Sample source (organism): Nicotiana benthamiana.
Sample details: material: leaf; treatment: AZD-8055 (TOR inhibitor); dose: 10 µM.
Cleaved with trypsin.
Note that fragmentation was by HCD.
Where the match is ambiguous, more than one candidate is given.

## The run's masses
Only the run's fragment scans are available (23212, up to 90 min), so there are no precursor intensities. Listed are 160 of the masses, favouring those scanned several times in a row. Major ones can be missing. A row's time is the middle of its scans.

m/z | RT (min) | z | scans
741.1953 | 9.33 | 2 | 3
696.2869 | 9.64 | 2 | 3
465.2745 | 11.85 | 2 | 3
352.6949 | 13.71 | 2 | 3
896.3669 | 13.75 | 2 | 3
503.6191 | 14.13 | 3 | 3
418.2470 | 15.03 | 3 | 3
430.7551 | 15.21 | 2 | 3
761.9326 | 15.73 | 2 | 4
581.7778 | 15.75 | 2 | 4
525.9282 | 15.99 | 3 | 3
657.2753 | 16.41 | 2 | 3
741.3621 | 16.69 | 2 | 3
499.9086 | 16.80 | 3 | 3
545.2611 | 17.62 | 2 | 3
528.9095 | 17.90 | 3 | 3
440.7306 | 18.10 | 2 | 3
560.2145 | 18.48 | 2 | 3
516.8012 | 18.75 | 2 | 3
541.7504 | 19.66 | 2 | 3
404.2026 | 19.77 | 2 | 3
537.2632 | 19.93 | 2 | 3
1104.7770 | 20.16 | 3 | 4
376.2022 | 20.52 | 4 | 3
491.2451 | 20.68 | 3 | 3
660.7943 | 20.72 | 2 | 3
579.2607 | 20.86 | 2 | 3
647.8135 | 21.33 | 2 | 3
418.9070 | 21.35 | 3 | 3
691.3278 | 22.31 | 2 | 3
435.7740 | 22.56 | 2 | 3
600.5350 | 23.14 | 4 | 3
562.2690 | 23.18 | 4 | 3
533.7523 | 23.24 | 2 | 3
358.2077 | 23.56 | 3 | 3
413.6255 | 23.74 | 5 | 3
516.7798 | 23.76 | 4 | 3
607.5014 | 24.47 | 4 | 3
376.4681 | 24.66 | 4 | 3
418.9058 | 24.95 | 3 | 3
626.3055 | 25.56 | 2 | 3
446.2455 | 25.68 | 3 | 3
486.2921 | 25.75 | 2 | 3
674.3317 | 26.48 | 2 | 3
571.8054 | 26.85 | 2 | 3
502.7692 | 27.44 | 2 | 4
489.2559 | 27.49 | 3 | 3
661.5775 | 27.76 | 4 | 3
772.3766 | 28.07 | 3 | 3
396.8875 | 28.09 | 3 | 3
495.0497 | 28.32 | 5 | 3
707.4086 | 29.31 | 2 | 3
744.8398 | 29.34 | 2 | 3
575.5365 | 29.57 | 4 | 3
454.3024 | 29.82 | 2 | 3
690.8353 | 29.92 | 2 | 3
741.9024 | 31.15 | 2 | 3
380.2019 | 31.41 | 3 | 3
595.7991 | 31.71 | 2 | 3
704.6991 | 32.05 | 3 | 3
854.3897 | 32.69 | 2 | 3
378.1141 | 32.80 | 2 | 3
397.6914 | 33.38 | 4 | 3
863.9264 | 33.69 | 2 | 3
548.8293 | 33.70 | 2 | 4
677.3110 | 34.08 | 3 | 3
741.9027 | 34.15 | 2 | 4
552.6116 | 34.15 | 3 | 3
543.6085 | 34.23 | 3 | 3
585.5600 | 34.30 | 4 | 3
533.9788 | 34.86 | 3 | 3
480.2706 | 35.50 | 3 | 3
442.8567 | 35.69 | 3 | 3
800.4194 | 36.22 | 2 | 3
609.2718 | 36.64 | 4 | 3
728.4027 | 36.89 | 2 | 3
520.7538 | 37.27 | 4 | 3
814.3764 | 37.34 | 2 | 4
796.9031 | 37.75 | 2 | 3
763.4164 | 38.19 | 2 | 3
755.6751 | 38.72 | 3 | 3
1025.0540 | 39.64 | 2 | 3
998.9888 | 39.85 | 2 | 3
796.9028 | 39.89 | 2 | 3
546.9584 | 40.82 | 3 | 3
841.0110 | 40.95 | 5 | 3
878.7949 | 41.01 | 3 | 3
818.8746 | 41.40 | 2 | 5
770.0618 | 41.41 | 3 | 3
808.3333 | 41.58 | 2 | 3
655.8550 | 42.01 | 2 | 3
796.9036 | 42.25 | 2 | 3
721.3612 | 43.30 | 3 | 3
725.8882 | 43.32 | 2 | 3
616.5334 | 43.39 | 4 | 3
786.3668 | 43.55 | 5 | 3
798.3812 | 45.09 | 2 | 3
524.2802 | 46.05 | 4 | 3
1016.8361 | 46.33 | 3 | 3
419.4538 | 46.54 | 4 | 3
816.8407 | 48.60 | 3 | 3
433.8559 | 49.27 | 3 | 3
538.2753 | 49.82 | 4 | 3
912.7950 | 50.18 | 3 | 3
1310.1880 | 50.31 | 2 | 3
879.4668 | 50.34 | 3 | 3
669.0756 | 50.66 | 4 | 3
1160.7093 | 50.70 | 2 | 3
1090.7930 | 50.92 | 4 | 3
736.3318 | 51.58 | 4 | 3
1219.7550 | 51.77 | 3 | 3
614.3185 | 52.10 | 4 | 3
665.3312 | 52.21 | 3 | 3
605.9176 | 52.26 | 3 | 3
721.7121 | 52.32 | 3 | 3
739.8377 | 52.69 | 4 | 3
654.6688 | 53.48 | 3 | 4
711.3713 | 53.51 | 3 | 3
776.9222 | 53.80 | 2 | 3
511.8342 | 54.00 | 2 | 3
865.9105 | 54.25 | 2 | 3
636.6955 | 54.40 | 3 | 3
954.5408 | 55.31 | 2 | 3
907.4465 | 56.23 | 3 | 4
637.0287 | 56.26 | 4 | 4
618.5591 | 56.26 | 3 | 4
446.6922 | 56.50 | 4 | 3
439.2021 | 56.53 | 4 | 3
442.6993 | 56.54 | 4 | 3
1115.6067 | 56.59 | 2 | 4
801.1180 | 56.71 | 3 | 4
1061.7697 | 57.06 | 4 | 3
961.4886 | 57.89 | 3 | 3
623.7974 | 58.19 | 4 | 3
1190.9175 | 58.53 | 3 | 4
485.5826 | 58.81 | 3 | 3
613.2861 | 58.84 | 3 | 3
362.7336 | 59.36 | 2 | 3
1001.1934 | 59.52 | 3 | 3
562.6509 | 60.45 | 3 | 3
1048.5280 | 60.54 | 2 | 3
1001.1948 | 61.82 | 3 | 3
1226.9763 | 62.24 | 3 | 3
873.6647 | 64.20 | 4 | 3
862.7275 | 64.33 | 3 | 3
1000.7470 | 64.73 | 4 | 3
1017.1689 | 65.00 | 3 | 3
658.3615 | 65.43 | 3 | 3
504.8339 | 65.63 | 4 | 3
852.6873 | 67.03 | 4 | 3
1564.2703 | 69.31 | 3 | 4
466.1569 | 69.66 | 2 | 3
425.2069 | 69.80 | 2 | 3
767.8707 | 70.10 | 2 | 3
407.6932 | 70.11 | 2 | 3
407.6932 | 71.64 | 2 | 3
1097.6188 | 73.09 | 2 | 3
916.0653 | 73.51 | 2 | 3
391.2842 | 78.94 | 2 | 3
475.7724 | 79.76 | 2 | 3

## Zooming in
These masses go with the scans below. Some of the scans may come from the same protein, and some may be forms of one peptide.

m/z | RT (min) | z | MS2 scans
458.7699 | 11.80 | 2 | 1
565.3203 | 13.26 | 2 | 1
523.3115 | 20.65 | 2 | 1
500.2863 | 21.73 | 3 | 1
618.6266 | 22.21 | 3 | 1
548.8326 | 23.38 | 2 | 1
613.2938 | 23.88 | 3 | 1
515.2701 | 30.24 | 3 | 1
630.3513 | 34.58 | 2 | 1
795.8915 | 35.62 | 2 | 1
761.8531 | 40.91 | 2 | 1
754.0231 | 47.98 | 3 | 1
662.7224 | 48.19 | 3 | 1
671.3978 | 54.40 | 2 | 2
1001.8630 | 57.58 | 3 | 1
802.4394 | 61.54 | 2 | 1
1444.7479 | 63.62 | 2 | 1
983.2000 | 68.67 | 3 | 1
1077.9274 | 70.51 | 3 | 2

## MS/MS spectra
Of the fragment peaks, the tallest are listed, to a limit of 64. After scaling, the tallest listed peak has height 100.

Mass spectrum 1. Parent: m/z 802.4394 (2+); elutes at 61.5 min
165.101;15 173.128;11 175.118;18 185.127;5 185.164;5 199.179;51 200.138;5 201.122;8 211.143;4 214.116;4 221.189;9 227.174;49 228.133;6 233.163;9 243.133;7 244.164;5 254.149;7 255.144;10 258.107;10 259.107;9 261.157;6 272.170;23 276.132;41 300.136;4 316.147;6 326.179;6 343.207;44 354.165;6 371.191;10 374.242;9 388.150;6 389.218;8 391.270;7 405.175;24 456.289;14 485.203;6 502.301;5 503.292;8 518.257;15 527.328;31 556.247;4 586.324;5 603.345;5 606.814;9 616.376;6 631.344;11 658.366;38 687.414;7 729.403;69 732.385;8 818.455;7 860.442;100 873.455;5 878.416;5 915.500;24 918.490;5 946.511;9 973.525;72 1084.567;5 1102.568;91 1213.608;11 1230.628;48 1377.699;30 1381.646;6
Hits: {"LLFQELMAMAIAPR": 0.99}
Matched peaks:
175.118,y1
272.170,y2
343.207,y3
456.289,y4
527.328,y5
658.366,y6
729.403,y7
860.442,y8
973.525,y9
1102.568,y10
1230.628,y11
1377.699,y12
227.174,b2
374.242,b3
502.301,b4
631.344,b5
946.511,b8
255.144,y2-NH3
326.179,y3-NH3
1084.567,y10-H2O
1213.608,y11-NH3
606.814,y11-H2O^2+
199.179,a2
603.345,a5
185.127,int(AI)
233.163,int(LF-CO)
243.133,int(EL)
258.107,int(QE)
261.157,int(LF)
276.132,int(FQ)
371.191,int(QEL)
389.218,int(LFQ)
405.175,int(FQE)
518.257,int(LFQE)

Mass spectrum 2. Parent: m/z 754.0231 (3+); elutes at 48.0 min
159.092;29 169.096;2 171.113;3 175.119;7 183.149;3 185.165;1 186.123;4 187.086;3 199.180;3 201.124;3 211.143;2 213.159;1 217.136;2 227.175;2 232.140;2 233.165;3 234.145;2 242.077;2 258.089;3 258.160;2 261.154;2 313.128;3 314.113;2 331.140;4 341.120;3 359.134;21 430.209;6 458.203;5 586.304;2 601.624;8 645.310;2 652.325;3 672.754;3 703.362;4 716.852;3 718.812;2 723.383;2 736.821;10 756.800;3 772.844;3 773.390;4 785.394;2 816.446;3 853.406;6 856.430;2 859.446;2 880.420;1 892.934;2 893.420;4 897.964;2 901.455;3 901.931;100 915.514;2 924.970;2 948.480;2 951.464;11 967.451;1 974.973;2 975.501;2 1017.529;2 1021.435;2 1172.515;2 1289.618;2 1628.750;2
Hits: {"N[+0.9840]GWVPC[+57.0215]LEFETERGFVYR": 0.85}
Matched peaks:
175.119,y1
652.325,y10^2+
716.852,y11^2+
773.390,y12^2+
853.406,y13^2+
901.931,y14^2+
951.464,y15^2+
359.134,b3
458.203,b4
892.934,y14-H2O^2+
893.420,y14-NH3^2+
341.120,b3-H2O
331.140,a3
430.209,a4
258.089,int(PC[+57.0215])
159.092,imm. W

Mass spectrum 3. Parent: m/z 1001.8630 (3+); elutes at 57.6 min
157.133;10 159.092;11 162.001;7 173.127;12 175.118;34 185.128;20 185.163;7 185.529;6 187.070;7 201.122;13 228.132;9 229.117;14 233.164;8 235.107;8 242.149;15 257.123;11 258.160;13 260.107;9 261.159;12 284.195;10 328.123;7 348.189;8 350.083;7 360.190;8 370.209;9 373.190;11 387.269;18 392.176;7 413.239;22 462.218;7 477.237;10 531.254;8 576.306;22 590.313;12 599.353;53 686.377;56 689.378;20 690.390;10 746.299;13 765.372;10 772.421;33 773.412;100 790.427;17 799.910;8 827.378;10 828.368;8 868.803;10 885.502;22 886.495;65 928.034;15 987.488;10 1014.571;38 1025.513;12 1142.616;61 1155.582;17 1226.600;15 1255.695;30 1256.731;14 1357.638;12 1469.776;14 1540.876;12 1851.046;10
Hits: {"ALVEYLTIADQSSAADVIQQLSSPDLVR with an M+1 precursor": 0.98}
Matched peaks:
175.118,y1
387.269,y3
599.353,y5
686.377,y6
773.412,y7
886.495,y8
1014.571,y9
1142.616,y10
1255.695,y11
1469.776,y13
185.128,b2
284.195,b3
413.239,b4
576.306,b5
689.378,b6
790.427,b7
772.421,b7-H2O
885.502,b8-H2O
157.133,a2
173.127,int(LS-CO)
187.070,int(AD)
201.122,int(LS)
229.117,int(VE)
242.149,int(IQ)
257.123,int(QQ)
370.209,int(IQQ)

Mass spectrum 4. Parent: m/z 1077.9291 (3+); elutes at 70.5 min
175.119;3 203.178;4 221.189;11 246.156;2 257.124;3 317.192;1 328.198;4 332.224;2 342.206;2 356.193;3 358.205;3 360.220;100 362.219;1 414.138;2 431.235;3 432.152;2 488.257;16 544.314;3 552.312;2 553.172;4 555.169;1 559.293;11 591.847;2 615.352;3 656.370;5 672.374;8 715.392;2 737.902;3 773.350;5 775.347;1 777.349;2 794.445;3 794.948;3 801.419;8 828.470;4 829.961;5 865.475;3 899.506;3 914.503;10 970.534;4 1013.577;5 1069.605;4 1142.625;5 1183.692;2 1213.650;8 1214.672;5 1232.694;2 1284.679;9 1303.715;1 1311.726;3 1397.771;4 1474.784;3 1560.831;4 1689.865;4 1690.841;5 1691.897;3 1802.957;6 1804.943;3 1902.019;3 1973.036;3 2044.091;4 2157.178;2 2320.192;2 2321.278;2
Hits: {"QRLGSGSPIYLSAVLEYLAAEVLELAGNAAR": 0.90}
Matched peaks:
175.119,y1
246.156,y2
317.192,y3
431.235,y4
488.257,y5
559.293,y6
672.374,y7
801.419,y8
914.503,y9
1013.577,y10
1213.650,y12
1284.679,y13
1397.771,y14
1560.831,y15
1689.865,y16
1802.957,y17
1902.019,y18
715.392,b14^2+
257.124,int(NAA)
356.193,int(LAGN)

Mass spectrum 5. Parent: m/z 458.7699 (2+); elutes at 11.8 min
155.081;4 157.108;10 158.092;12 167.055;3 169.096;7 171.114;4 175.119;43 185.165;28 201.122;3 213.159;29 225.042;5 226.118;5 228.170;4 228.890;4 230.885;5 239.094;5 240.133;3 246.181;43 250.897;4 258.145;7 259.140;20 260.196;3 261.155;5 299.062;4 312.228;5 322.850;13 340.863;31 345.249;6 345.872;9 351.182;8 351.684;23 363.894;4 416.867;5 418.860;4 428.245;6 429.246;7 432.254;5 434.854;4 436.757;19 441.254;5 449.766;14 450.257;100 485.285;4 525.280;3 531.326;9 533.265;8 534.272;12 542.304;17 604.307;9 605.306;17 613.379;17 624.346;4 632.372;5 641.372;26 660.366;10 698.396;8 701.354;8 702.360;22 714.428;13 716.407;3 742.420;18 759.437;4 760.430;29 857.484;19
Hits: {"RGATVGVTR": 0.99}
Matched peaks:
175.119,y1
432.254,y4
531.326,y5
632.372,y6
760.430,y8
485.285,b5
542.304,b6
641.372,b7
742.420,b8
157.108,y1-H2O
158.092,y1-NH3
259.140,y2-NH3
525.280,b6-NH3
624.346,b7-NH3
613.379,a7
714.428,a8
449.766,p-H2O^2+
450.257,p-NH3^2+
240.133,int(TVG-H2O)
258.145,int(TVG)
Looks chimeric with: VIPAGSAGGGK, charge 2, m/z 457.26; its peaks: b2 213.159, y3 261.155, y7 533.265, y8 604.307, y9 701.354

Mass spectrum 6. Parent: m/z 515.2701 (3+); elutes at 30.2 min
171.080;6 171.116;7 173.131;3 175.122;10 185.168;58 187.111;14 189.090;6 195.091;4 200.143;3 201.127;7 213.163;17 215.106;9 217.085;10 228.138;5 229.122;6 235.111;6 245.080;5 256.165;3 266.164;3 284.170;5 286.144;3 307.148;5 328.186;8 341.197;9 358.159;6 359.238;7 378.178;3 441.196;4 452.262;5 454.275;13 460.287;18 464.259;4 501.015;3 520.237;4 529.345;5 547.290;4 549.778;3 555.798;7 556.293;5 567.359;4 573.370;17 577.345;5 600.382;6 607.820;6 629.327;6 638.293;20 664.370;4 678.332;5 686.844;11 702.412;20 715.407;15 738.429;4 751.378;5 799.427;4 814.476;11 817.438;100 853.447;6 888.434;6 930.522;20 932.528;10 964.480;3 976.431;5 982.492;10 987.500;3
Hits: {"TDIVQVHIPYAC[+57.0215]K": 0.90}
Matched peaks:
307.148,y2
378.178,y3
638.293,y5
751.378,y6
888.434,y7
987.500,y8
607.820,y10^2+
664.370,y11^2+
217.085,b2
549.778,y9-NH3^2+
189.090,a2
Looks chimeric with: VLDELTLAR, charge 2, m/z 515.30; its peaks: b3 328.186, y3 359.238, y4 460.287, y5 573.370, y6 702.412, y7 817.438, y8 930.522

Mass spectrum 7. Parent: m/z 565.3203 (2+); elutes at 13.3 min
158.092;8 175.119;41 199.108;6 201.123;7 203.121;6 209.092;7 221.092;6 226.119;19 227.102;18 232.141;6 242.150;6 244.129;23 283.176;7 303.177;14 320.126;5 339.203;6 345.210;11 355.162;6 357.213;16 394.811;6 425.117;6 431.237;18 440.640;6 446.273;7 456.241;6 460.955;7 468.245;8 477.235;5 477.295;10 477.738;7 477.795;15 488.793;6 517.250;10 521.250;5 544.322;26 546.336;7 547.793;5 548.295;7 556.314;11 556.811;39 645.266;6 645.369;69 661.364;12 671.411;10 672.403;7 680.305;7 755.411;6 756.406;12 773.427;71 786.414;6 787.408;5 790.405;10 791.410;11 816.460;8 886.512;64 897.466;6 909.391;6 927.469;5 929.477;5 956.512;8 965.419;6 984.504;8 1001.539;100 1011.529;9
Hits: {"KDIQTLQQR": 0.99}
Matched peaks:
175.119,y1
303.177,y2
431.237,y3
544.322,y4
645.369,y5
773.427,y6
886.512,y7
1001.539,y8
244.129,b2
357.213,b3
158.092,y1-NH3
755.411,y6-H2O
756.406,y6-NH3
984.504,y8-NH3
226.119,b2-H2O
227.102,b2-NH3
339.203,b3-H2O
468.245,b4-NH3
556.314,p-H2O^2+
556.811,p-NH3^2+
242.150,int(IQ)

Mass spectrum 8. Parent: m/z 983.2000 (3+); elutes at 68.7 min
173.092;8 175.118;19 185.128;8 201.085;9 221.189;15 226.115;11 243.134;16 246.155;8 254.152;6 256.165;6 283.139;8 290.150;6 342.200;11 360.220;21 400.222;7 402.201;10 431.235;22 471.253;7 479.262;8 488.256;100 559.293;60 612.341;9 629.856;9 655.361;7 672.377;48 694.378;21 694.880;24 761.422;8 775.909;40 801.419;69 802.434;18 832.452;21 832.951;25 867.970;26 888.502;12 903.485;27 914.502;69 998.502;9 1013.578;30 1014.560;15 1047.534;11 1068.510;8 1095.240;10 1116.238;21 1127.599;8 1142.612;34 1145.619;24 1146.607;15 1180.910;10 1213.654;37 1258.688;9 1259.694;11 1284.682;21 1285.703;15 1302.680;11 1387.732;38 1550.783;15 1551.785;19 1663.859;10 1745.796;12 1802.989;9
Compared with scan 4, the neutral mass is about 284.19 Da lighter. The peaks in common include that scan's y5, y6, y7, y8, y9, y10, y12 and y13.
Hits: {"LGSGSPIYLSAVLEYLAAEVLELAGNAAR": 0.99}
Matched peaks:
175.118,y1
246.155,y2
431.235,y4
488.256,y5
559.293,y6
672.377,y7
801.419,y8
914.502,y9
1013.578,y10
1142.612,y11
1213.654,y12
1284.682,y13
402.201,b5
612.341,b7
1145.619,b12
1258.688,b13
1387.732,b14
1127.599,b12-H2O
173.092,int(AE-CO)
185.128,int(LA)
201.085,int(AE)
243.134,int(LE)
256.165,int(LAA)
342.200,int(VLE)
1259.694,b13 M+1

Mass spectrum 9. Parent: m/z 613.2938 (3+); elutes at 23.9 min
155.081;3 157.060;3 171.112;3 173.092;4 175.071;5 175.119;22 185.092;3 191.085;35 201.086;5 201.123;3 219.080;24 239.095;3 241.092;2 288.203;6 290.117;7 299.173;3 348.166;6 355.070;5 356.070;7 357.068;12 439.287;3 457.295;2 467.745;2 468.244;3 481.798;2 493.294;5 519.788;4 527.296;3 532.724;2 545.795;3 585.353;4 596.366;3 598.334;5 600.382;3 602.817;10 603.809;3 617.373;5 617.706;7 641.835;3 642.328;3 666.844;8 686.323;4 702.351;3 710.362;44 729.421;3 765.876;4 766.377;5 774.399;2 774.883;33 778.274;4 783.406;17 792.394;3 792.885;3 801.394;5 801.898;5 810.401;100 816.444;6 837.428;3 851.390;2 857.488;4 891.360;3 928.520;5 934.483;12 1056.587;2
Hits: {"SMAESQNRPPSTMFVR": 0.99}
Matched peaks:
175.119,y1
837.428,y7
934.483,y8
467.745,y8^2+
545.795,y9^2+
602.817,y10^2+
666.844,y11^2+
710.362,y12^2+
774.883,y13^2+
810.401,y14^2+
219.080,b2
290.117,b3
765.876,y13-H2O^2+
801.394,y14-H2O^2+
191.085,a2
173.092,int(AE-CO)
185.092,int(PS)
201.086,int(AE)
468.244,y8^2+ M+1
766.377,y13-H2O^2+ M+1
801.898,y14-H2O^2+ M+1

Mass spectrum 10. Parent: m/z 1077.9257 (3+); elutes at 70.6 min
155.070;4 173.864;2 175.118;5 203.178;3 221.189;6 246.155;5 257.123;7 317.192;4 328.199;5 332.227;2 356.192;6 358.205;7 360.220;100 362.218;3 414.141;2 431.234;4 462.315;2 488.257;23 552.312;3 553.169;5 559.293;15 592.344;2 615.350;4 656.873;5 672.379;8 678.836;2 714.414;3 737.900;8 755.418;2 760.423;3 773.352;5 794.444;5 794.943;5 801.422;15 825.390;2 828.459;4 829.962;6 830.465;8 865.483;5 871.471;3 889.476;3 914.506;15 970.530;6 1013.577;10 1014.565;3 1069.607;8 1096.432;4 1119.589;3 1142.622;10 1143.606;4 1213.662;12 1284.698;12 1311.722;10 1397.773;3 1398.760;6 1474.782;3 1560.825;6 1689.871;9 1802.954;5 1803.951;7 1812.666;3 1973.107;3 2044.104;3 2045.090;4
Same precursor as scan 4 and at about the same time. The peaks in common include that scan's y9, y10, y12, y13, y14, y15, y16 and y17.
Hits: {"QRLGSGSPIYLSAVLEYLAAEVLELAGNAAR": 0.90}
Matched peaks:
175.118,y1
246.155,y2
317.192,y3
431.234,y4
488.257,y5
559.293,y6
672.379,y7
801.422,y8
914.506,y9
1013.577,y10
1142.622,y11
1213.662,y12
1284.698,y13
1397.773,y14
1560.825,y15
1689.871,y16
1802.954,y17
1973.107,y19
257.123,int(NAA)
356.192,int(LAGN)
1803.951,y17 M+1

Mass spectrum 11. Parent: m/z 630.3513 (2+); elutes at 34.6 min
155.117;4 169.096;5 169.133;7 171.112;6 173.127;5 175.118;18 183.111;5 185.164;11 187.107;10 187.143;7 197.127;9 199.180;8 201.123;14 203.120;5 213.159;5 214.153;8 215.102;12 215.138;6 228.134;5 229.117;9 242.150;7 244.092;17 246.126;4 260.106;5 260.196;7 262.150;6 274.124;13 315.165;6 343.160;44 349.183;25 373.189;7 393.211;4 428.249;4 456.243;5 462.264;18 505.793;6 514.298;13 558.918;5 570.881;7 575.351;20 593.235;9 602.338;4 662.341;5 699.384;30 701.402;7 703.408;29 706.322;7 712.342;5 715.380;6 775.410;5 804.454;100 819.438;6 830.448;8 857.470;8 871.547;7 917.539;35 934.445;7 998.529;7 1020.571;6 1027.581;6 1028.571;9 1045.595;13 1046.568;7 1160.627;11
Hits: {"VDQITQLLSSR": 0.99}
Matched peaks:
175.118,y1
262.150,y2
349.183,y3
462.264,y4
575.351,y5
703.408,y6
804.454,y7
917.539,y8
1045.595,y9
1160.627,y10
215.102,b2
343.160,b3
456.243,b4
1027.581,y9-H2O
1028.571,y9-NH3
514.298,y9-H2O^2+
187.107,a2
315.165,a3
428.249,a4
173.127,int(LS-CO)
183.111,int(LS-H2O)
187.143,int(IT-CO)
197.127,int(IT-H2O)
201.123,int(LS)
214.153,int(QI-CO)
215.138,int(IT)
242.150,int(QI)
244.092,int(DQ)

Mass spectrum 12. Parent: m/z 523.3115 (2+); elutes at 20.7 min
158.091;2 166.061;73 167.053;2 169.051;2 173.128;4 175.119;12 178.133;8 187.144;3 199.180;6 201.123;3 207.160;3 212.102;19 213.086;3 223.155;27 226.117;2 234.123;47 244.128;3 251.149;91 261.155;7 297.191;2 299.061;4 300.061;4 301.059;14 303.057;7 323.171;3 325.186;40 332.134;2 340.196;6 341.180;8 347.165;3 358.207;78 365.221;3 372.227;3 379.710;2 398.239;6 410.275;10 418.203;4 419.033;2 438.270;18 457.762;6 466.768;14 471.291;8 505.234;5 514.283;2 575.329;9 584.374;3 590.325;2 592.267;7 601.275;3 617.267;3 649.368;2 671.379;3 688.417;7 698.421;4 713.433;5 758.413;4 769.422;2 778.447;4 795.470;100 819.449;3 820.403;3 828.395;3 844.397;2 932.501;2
Hits: {"IHPNLLPNK": 0.99}
Matched peaks:
261.155,y2
358.207,y3
471.291,y4
584.374,y5
698.421,y6
795.470,y7
398.239,y7^2+
466.768,y8^2+
251.149,b2
575.329,b5
688.417,b6
244.128,y2-NH3
340.196,y3-H2O
341.180,y3-NH3
778.447,y7-NH3
671.379,b6-NH3
223.155,a2
212.102,int(PN)
325.186,int(PNL)
438.270,int(PNLL)
649.368,int(PNLLPN)

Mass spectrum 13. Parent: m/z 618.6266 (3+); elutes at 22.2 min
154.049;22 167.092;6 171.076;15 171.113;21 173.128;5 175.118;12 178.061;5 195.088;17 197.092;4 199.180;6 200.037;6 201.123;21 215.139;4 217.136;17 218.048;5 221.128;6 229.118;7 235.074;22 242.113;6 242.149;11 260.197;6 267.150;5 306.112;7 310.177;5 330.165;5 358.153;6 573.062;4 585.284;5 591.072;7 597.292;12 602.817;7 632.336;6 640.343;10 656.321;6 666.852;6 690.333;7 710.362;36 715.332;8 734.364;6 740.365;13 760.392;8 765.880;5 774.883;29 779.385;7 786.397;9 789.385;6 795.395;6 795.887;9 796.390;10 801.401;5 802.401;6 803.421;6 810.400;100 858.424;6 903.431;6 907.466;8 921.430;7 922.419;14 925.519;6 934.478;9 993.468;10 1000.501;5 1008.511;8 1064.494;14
Relative to scan 9, the neutral mass is about 16.00 Da heavier. Recurring here: that scan's y1, y8, y10^2+, y11^2+, y12^2+, y13^2+ and y14^2+. Shifted by that mass: that scan's b2 to 235.074, b3 to 306.112.
Hits: {"SM[+15.9949]AESQNRPPSTMFVR": 0.99}
Matched peaks:
175.118,y1
740.365,y6
934.478,y8
602.817,y10^2+
666.852,y11^2+
710.362,y12^2+
774.883,y13^2+
810.400,y14^2+
235.074,b2
306.112,b3
765.880,y13-H2O^2+
801.401,y14-H2O^2+
171.076,b2-CH4SO
242.113,b3-CH4SO
597.292,p-CH4SO^3+
Looks chimeric with: DITFQNTAGAAK, charge 2, m/z 618.82; its peaks: b2 229.118, b3 330.165, y7 632.336, y8 760.392, y9 907.466, y10 1008.511

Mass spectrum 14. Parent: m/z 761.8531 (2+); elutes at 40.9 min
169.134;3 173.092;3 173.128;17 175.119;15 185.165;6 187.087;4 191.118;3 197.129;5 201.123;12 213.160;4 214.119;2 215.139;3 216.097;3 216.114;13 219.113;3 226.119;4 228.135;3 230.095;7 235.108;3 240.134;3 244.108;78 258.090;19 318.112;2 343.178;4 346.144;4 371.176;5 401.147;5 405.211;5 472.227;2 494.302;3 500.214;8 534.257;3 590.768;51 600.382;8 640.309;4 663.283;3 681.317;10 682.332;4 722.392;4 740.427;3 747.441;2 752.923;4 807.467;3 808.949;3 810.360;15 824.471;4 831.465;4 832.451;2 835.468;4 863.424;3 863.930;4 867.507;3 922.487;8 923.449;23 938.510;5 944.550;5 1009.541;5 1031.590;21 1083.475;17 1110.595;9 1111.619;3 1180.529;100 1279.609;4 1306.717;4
Hits: {"GWVPC[+57.0215]LEFETER": 0.99}
Matched peaks:
175.119,y1
405.211,y3
534.257,y4
681.317,y5
810.360,y6
923.449,y7
1083.475,y8
1180.529,y9
590.768,y9^2+
1279.609,y10
640.309,y10^2+
244.108,b2
343.178,b3
216.114,a2
169.134,int(VP-CO)
197.129,int(VP)
230.095,int(PC[+57.0215]-CO)
258.090,int(PC[+57.0215])
371.176,int(PC[+57.0215]L)
500.214,int(PC[+57.0215]LE)

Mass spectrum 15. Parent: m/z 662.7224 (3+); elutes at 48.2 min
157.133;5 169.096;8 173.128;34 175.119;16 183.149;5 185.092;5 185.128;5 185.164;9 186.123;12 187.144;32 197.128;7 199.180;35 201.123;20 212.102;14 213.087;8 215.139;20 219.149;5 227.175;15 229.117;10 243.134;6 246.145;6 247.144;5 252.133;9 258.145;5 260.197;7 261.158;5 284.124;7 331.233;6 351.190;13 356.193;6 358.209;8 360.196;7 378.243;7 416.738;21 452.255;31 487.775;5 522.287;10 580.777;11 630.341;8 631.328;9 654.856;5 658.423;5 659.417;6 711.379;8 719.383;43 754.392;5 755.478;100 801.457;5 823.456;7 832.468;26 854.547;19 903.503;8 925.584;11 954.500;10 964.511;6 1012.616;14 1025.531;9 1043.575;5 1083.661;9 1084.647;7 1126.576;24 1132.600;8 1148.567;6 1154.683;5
Hits: {"RYAVASAIAASAVPSLVLAR": 0.90}
Matched peaks:
175.119,y1
658.423,y6
755.478,y7
378.243,y7^2+
854.547,y8
925.584,y9
1012.616,y10
1083.661,y11
1154.683,y12
719.383,b7
360.196,b7^2+
832.468,b8
416.738,b8^2+
903.503,b9
452.255,b9^2+
487.775,b10^2+
630.341,b6-H2O
351.190,b7-H2O^2+
522.287,b11-H2O^2+
157.133,int(AI-CO)
173.128,int(SL-CO)
185.092,int(PS)
185.128,int(AI)
197.128,int(VP)
201.123,int(SL)
258.145,int(VAS)

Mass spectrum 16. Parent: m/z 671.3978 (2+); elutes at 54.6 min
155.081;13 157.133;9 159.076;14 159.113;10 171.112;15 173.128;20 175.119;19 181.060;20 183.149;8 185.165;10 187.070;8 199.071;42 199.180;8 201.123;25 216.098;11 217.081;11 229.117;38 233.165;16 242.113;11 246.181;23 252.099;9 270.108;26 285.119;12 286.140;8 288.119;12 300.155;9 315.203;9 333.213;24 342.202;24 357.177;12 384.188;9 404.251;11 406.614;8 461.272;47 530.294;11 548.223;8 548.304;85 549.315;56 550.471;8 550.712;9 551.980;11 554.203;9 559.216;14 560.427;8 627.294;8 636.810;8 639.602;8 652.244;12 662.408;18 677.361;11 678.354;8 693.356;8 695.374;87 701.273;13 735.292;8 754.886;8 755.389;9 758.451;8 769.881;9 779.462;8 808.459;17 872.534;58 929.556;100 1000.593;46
Hits: {"LDLAGPLLGGLFR": 0.99}
Matched peaks:
175.119,y1
549.315,y5
872.534,y8
929.556,y9
1000.593,y10
229.117,b2
342.202,b3
758.451,y7-NH3
201.123,a2
300.155,int(DLA)
357.177,int(DLAG)

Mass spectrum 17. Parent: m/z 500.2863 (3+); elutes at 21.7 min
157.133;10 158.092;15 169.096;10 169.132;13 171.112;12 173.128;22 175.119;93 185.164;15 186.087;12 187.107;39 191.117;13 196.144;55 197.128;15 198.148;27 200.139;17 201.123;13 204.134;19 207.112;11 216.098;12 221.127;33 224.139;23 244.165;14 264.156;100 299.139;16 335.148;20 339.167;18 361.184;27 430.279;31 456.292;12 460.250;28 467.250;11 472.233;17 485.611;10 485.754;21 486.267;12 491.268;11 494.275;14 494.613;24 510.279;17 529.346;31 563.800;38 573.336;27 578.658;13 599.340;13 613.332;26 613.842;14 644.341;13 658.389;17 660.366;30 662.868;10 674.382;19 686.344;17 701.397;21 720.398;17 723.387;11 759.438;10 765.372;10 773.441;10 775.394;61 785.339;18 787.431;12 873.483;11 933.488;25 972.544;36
Hits: {"RRVDVNTEVGVVR": 0.99}
Matched peaks:
175.119,y1
430.279,y4
529.346,y5
658.389,y6
759.438,y7
873.483,y8
972.544,y9
264.156,b4^2+
485.754,b8^2+
563.800,b10^2+
613.332,b11^2+
662.868,b12^2+
158.092,y1-NH3
510.279,b4-NH3
723.387,b6-NH3
494.613,p-NH3^3+

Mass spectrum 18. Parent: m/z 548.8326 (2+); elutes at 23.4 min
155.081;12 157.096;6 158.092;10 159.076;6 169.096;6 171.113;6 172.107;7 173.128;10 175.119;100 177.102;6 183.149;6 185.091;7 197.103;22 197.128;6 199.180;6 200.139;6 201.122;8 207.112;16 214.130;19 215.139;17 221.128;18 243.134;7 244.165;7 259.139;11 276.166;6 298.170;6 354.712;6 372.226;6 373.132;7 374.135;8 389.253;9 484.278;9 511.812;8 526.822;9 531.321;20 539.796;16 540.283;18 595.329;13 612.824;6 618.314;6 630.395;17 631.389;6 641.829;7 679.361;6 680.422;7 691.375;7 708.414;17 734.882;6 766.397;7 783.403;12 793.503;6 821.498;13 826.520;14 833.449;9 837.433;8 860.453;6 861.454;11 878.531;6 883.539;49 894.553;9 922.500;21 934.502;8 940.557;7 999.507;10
Hits: {"GRGPVQILTR": 0.99}
Matched peaks:
175.119,y1
276.166,y2
389.253,y3
630.395,y5
826.520,y7
883.539,y8
214.130,b2
595.329,b6
298.170,b6^2+
708.414,b7
354.712,b7^2+
821.498,b8
158.092,y1-NH3
259.139,y2-NH3
372.226,y3-NH3
511.812,y9-NH3^2+
197.103,b2-NH3
680.422,a7
793.503,a8
155.081,int(GP)
197.128,int(PV)
215.139,int(LT)

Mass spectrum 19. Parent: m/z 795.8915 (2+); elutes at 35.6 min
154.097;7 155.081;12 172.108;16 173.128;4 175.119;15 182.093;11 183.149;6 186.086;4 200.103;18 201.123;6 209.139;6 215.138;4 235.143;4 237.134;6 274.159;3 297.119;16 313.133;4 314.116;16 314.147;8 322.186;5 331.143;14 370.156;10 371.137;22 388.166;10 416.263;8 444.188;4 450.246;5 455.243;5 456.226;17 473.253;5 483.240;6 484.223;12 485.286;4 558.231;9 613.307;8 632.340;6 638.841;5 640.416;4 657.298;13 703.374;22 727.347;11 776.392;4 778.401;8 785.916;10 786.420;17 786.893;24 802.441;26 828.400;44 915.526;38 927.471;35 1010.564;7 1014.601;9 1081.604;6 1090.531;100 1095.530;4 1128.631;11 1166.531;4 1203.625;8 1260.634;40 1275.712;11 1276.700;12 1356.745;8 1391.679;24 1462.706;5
Hits: {"QAMGIYVTNYQFR": 0.99}
Matched peaks:
175.119,y1
322.186,y2
450.246,y3
613.307,y4
727.347,y5
828.400,y6
927.471,y7
1090.531,y8
1203.625,y9
1260.634,y10
1391.679,y11
1462.706,y12
200.103,b2
331.143,b3
388.166,b4
182.093,b2-H2O
313.133,b3-H2O
314.116,b3-NH3
370.156,b4-H2O
371.137,b4-NH3
483.240,b5-H2O
484.223,b5-NH3
172.108,a2
786.893,p-H2O^2+
173.128,int(VT-CO)
201.123,int(VT)

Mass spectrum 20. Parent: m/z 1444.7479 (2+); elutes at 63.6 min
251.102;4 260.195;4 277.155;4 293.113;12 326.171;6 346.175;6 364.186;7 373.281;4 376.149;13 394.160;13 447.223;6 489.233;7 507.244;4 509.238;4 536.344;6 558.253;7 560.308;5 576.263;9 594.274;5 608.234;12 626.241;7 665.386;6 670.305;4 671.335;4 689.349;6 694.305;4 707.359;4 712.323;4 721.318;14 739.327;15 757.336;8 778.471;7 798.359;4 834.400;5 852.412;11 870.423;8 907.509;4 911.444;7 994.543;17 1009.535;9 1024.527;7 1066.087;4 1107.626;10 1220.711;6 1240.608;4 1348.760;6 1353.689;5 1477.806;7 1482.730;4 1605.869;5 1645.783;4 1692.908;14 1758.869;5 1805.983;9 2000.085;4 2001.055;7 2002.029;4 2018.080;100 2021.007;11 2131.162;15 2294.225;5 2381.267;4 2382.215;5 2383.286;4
Hits: {"YETLSYLPDLSEEQLLSEIEYLLK": 0.90}
Matched peaks:
260.195,y2
373.281,y3
536.344,y4
665.386,y5
778.471,y6
907.509,y7
994.543,y8
1107.626,y9
1220.711,y10
1348.760,y11
1477.806,y12
2382.215,y20
293.113,b2
394.160,b3
507.244,b4
594.274,b5
757.336,b6
870.423,b7
2001.055,y17-H2O
2002.029,y17-NH3
376.149,b3-H2O
489.233,b4-H2O
576.263,b5-H2O
739.327,b6-H2O
852.412,b7-H2O
326.171,int(LPD)
346.175,int(LSY-H2O)
364.186,int(LSY)

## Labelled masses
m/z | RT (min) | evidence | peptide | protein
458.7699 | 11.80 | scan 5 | RGATVGVTR | DNA-directed RNA polymerase subunit beta (A0A1U7VTM5)
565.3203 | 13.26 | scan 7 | KDIQTLQQR | DNA-directed RNA polymerase subunit beta (A0A1U7VTM5)
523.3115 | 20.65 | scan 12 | IHPNLLPNK | Histone H2A (A0A1U7WPZ6)
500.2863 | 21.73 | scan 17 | RRVDVNTEVGVVR | DNA-directed RNA polymerase subunit beta (A0A1U7VTM5)
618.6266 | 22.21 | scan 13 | SM[+15.9949]AESQNRPPSTMFVR | DNA-directed RNA polymerase subunit beta (A0A1U7VTM5)
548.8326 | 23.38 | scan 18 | GRGPVQILTR | DNA-directed RNA polymerase subunit beta (A0A1U7VTM5)
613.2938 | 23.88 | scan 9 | SMAESQNRPPSTMFVR | DNA-directed RNA polymerase subunit beta (A0A1U7VTM5)
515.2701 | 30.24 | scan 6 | TDIVQVHIPYAC[+57.0215]K | DNA-directed RNA polymerase subunit beta (A0A1U7VTM5)
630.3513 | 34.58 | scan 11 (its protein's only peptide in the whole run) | VDQITQLLSSR | Uncharacterized protein (A0A1U7YP63) (rests on one peptide)
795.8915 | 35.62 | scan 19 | QAMGIYVTNYQFR | DNA-directed RNA polymerase subunit beta (A0A1U7VTM5)
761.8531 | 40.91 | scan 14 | GWVPC[+57.0215]LEFETER | Ribulose bisphosphate carboxylase small subunit, chloroplastic (Q84QE5)
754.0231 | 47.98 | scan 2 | N[+0.9840]GWVPC[+57.0215]LEFETERGFVYR | Ribulose bisphosphate carboxylase small subunit, chloroplastic (Q84QE5)
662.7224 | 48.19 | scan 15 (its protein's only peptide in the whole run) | RYAVASAIAASAVPSLVLAR | 60S ribosomal protein L4-1-like (A0A1U7YQQ1) (rests on one peptide)
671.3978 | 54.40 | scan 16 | LDLAGPLLGGLFR | DNA-directed RNA polymerase subunit beta (A0A1U7VTM5)
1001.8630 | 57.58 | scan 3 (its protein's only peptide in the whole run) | ALVEYLTIADQSSAADVIQQLSSPDLVR with an M+1 precursor | Pumilio homolog 24 (A0A1U7YNT1) (rests on one peptide)
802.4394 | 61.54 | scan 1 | LLFQELMAMAIAPR | DNA-directed RNA polymerase subunit beta (A0A1U7VTM5)
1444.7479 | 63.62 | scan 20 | YETLSYLPDLSEEQLLSEIEYLLK | Ribulose bisphosphate carboxylase small subunit, chloroplastic (Q84QE5)
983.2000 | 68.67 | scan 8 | LGSGSPIYLSAVLEYLAAEVLELAGNAAR | Histone H2A (A0A1U7WPZ6)
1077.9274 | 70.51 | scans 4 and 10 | QRLGSGSPIYLSAVLEYLAAEVLELAGNAAR | Histone H2A (A0A1U7WPZ6)

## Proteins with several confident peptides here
- Scans 1, 5, 6, 7, 9, 13, 16, 17, 18 and 19: 9 peptides of DNA-directed RNA polymerase subunit beta (LOC104216839, A0A1U7VTM5, Nicotiana sylvestris). These scans cover residues 229-244, 328-336, 397-409, 595-607, 640-648, 738-750, 1067-1076 and 1148-1174 of its 1191 residues.
- Scans 2, 14 and 20: 3 peptides of Ribulose bisphosphate carboxylase small subunit, chloroplastic (LOC107771723, Q84QE5, Nicotiana tabacum). These scans cover residues 69-110 of its 180 residues.
- Scans 4, 8, 10 and 12: 3 peptides of Histone H2A (LOC104229669, A0A1U7WPZ6, Nicotiana sylvestris). These scans cover residues 49-79 and 119-127 of its 142 residues.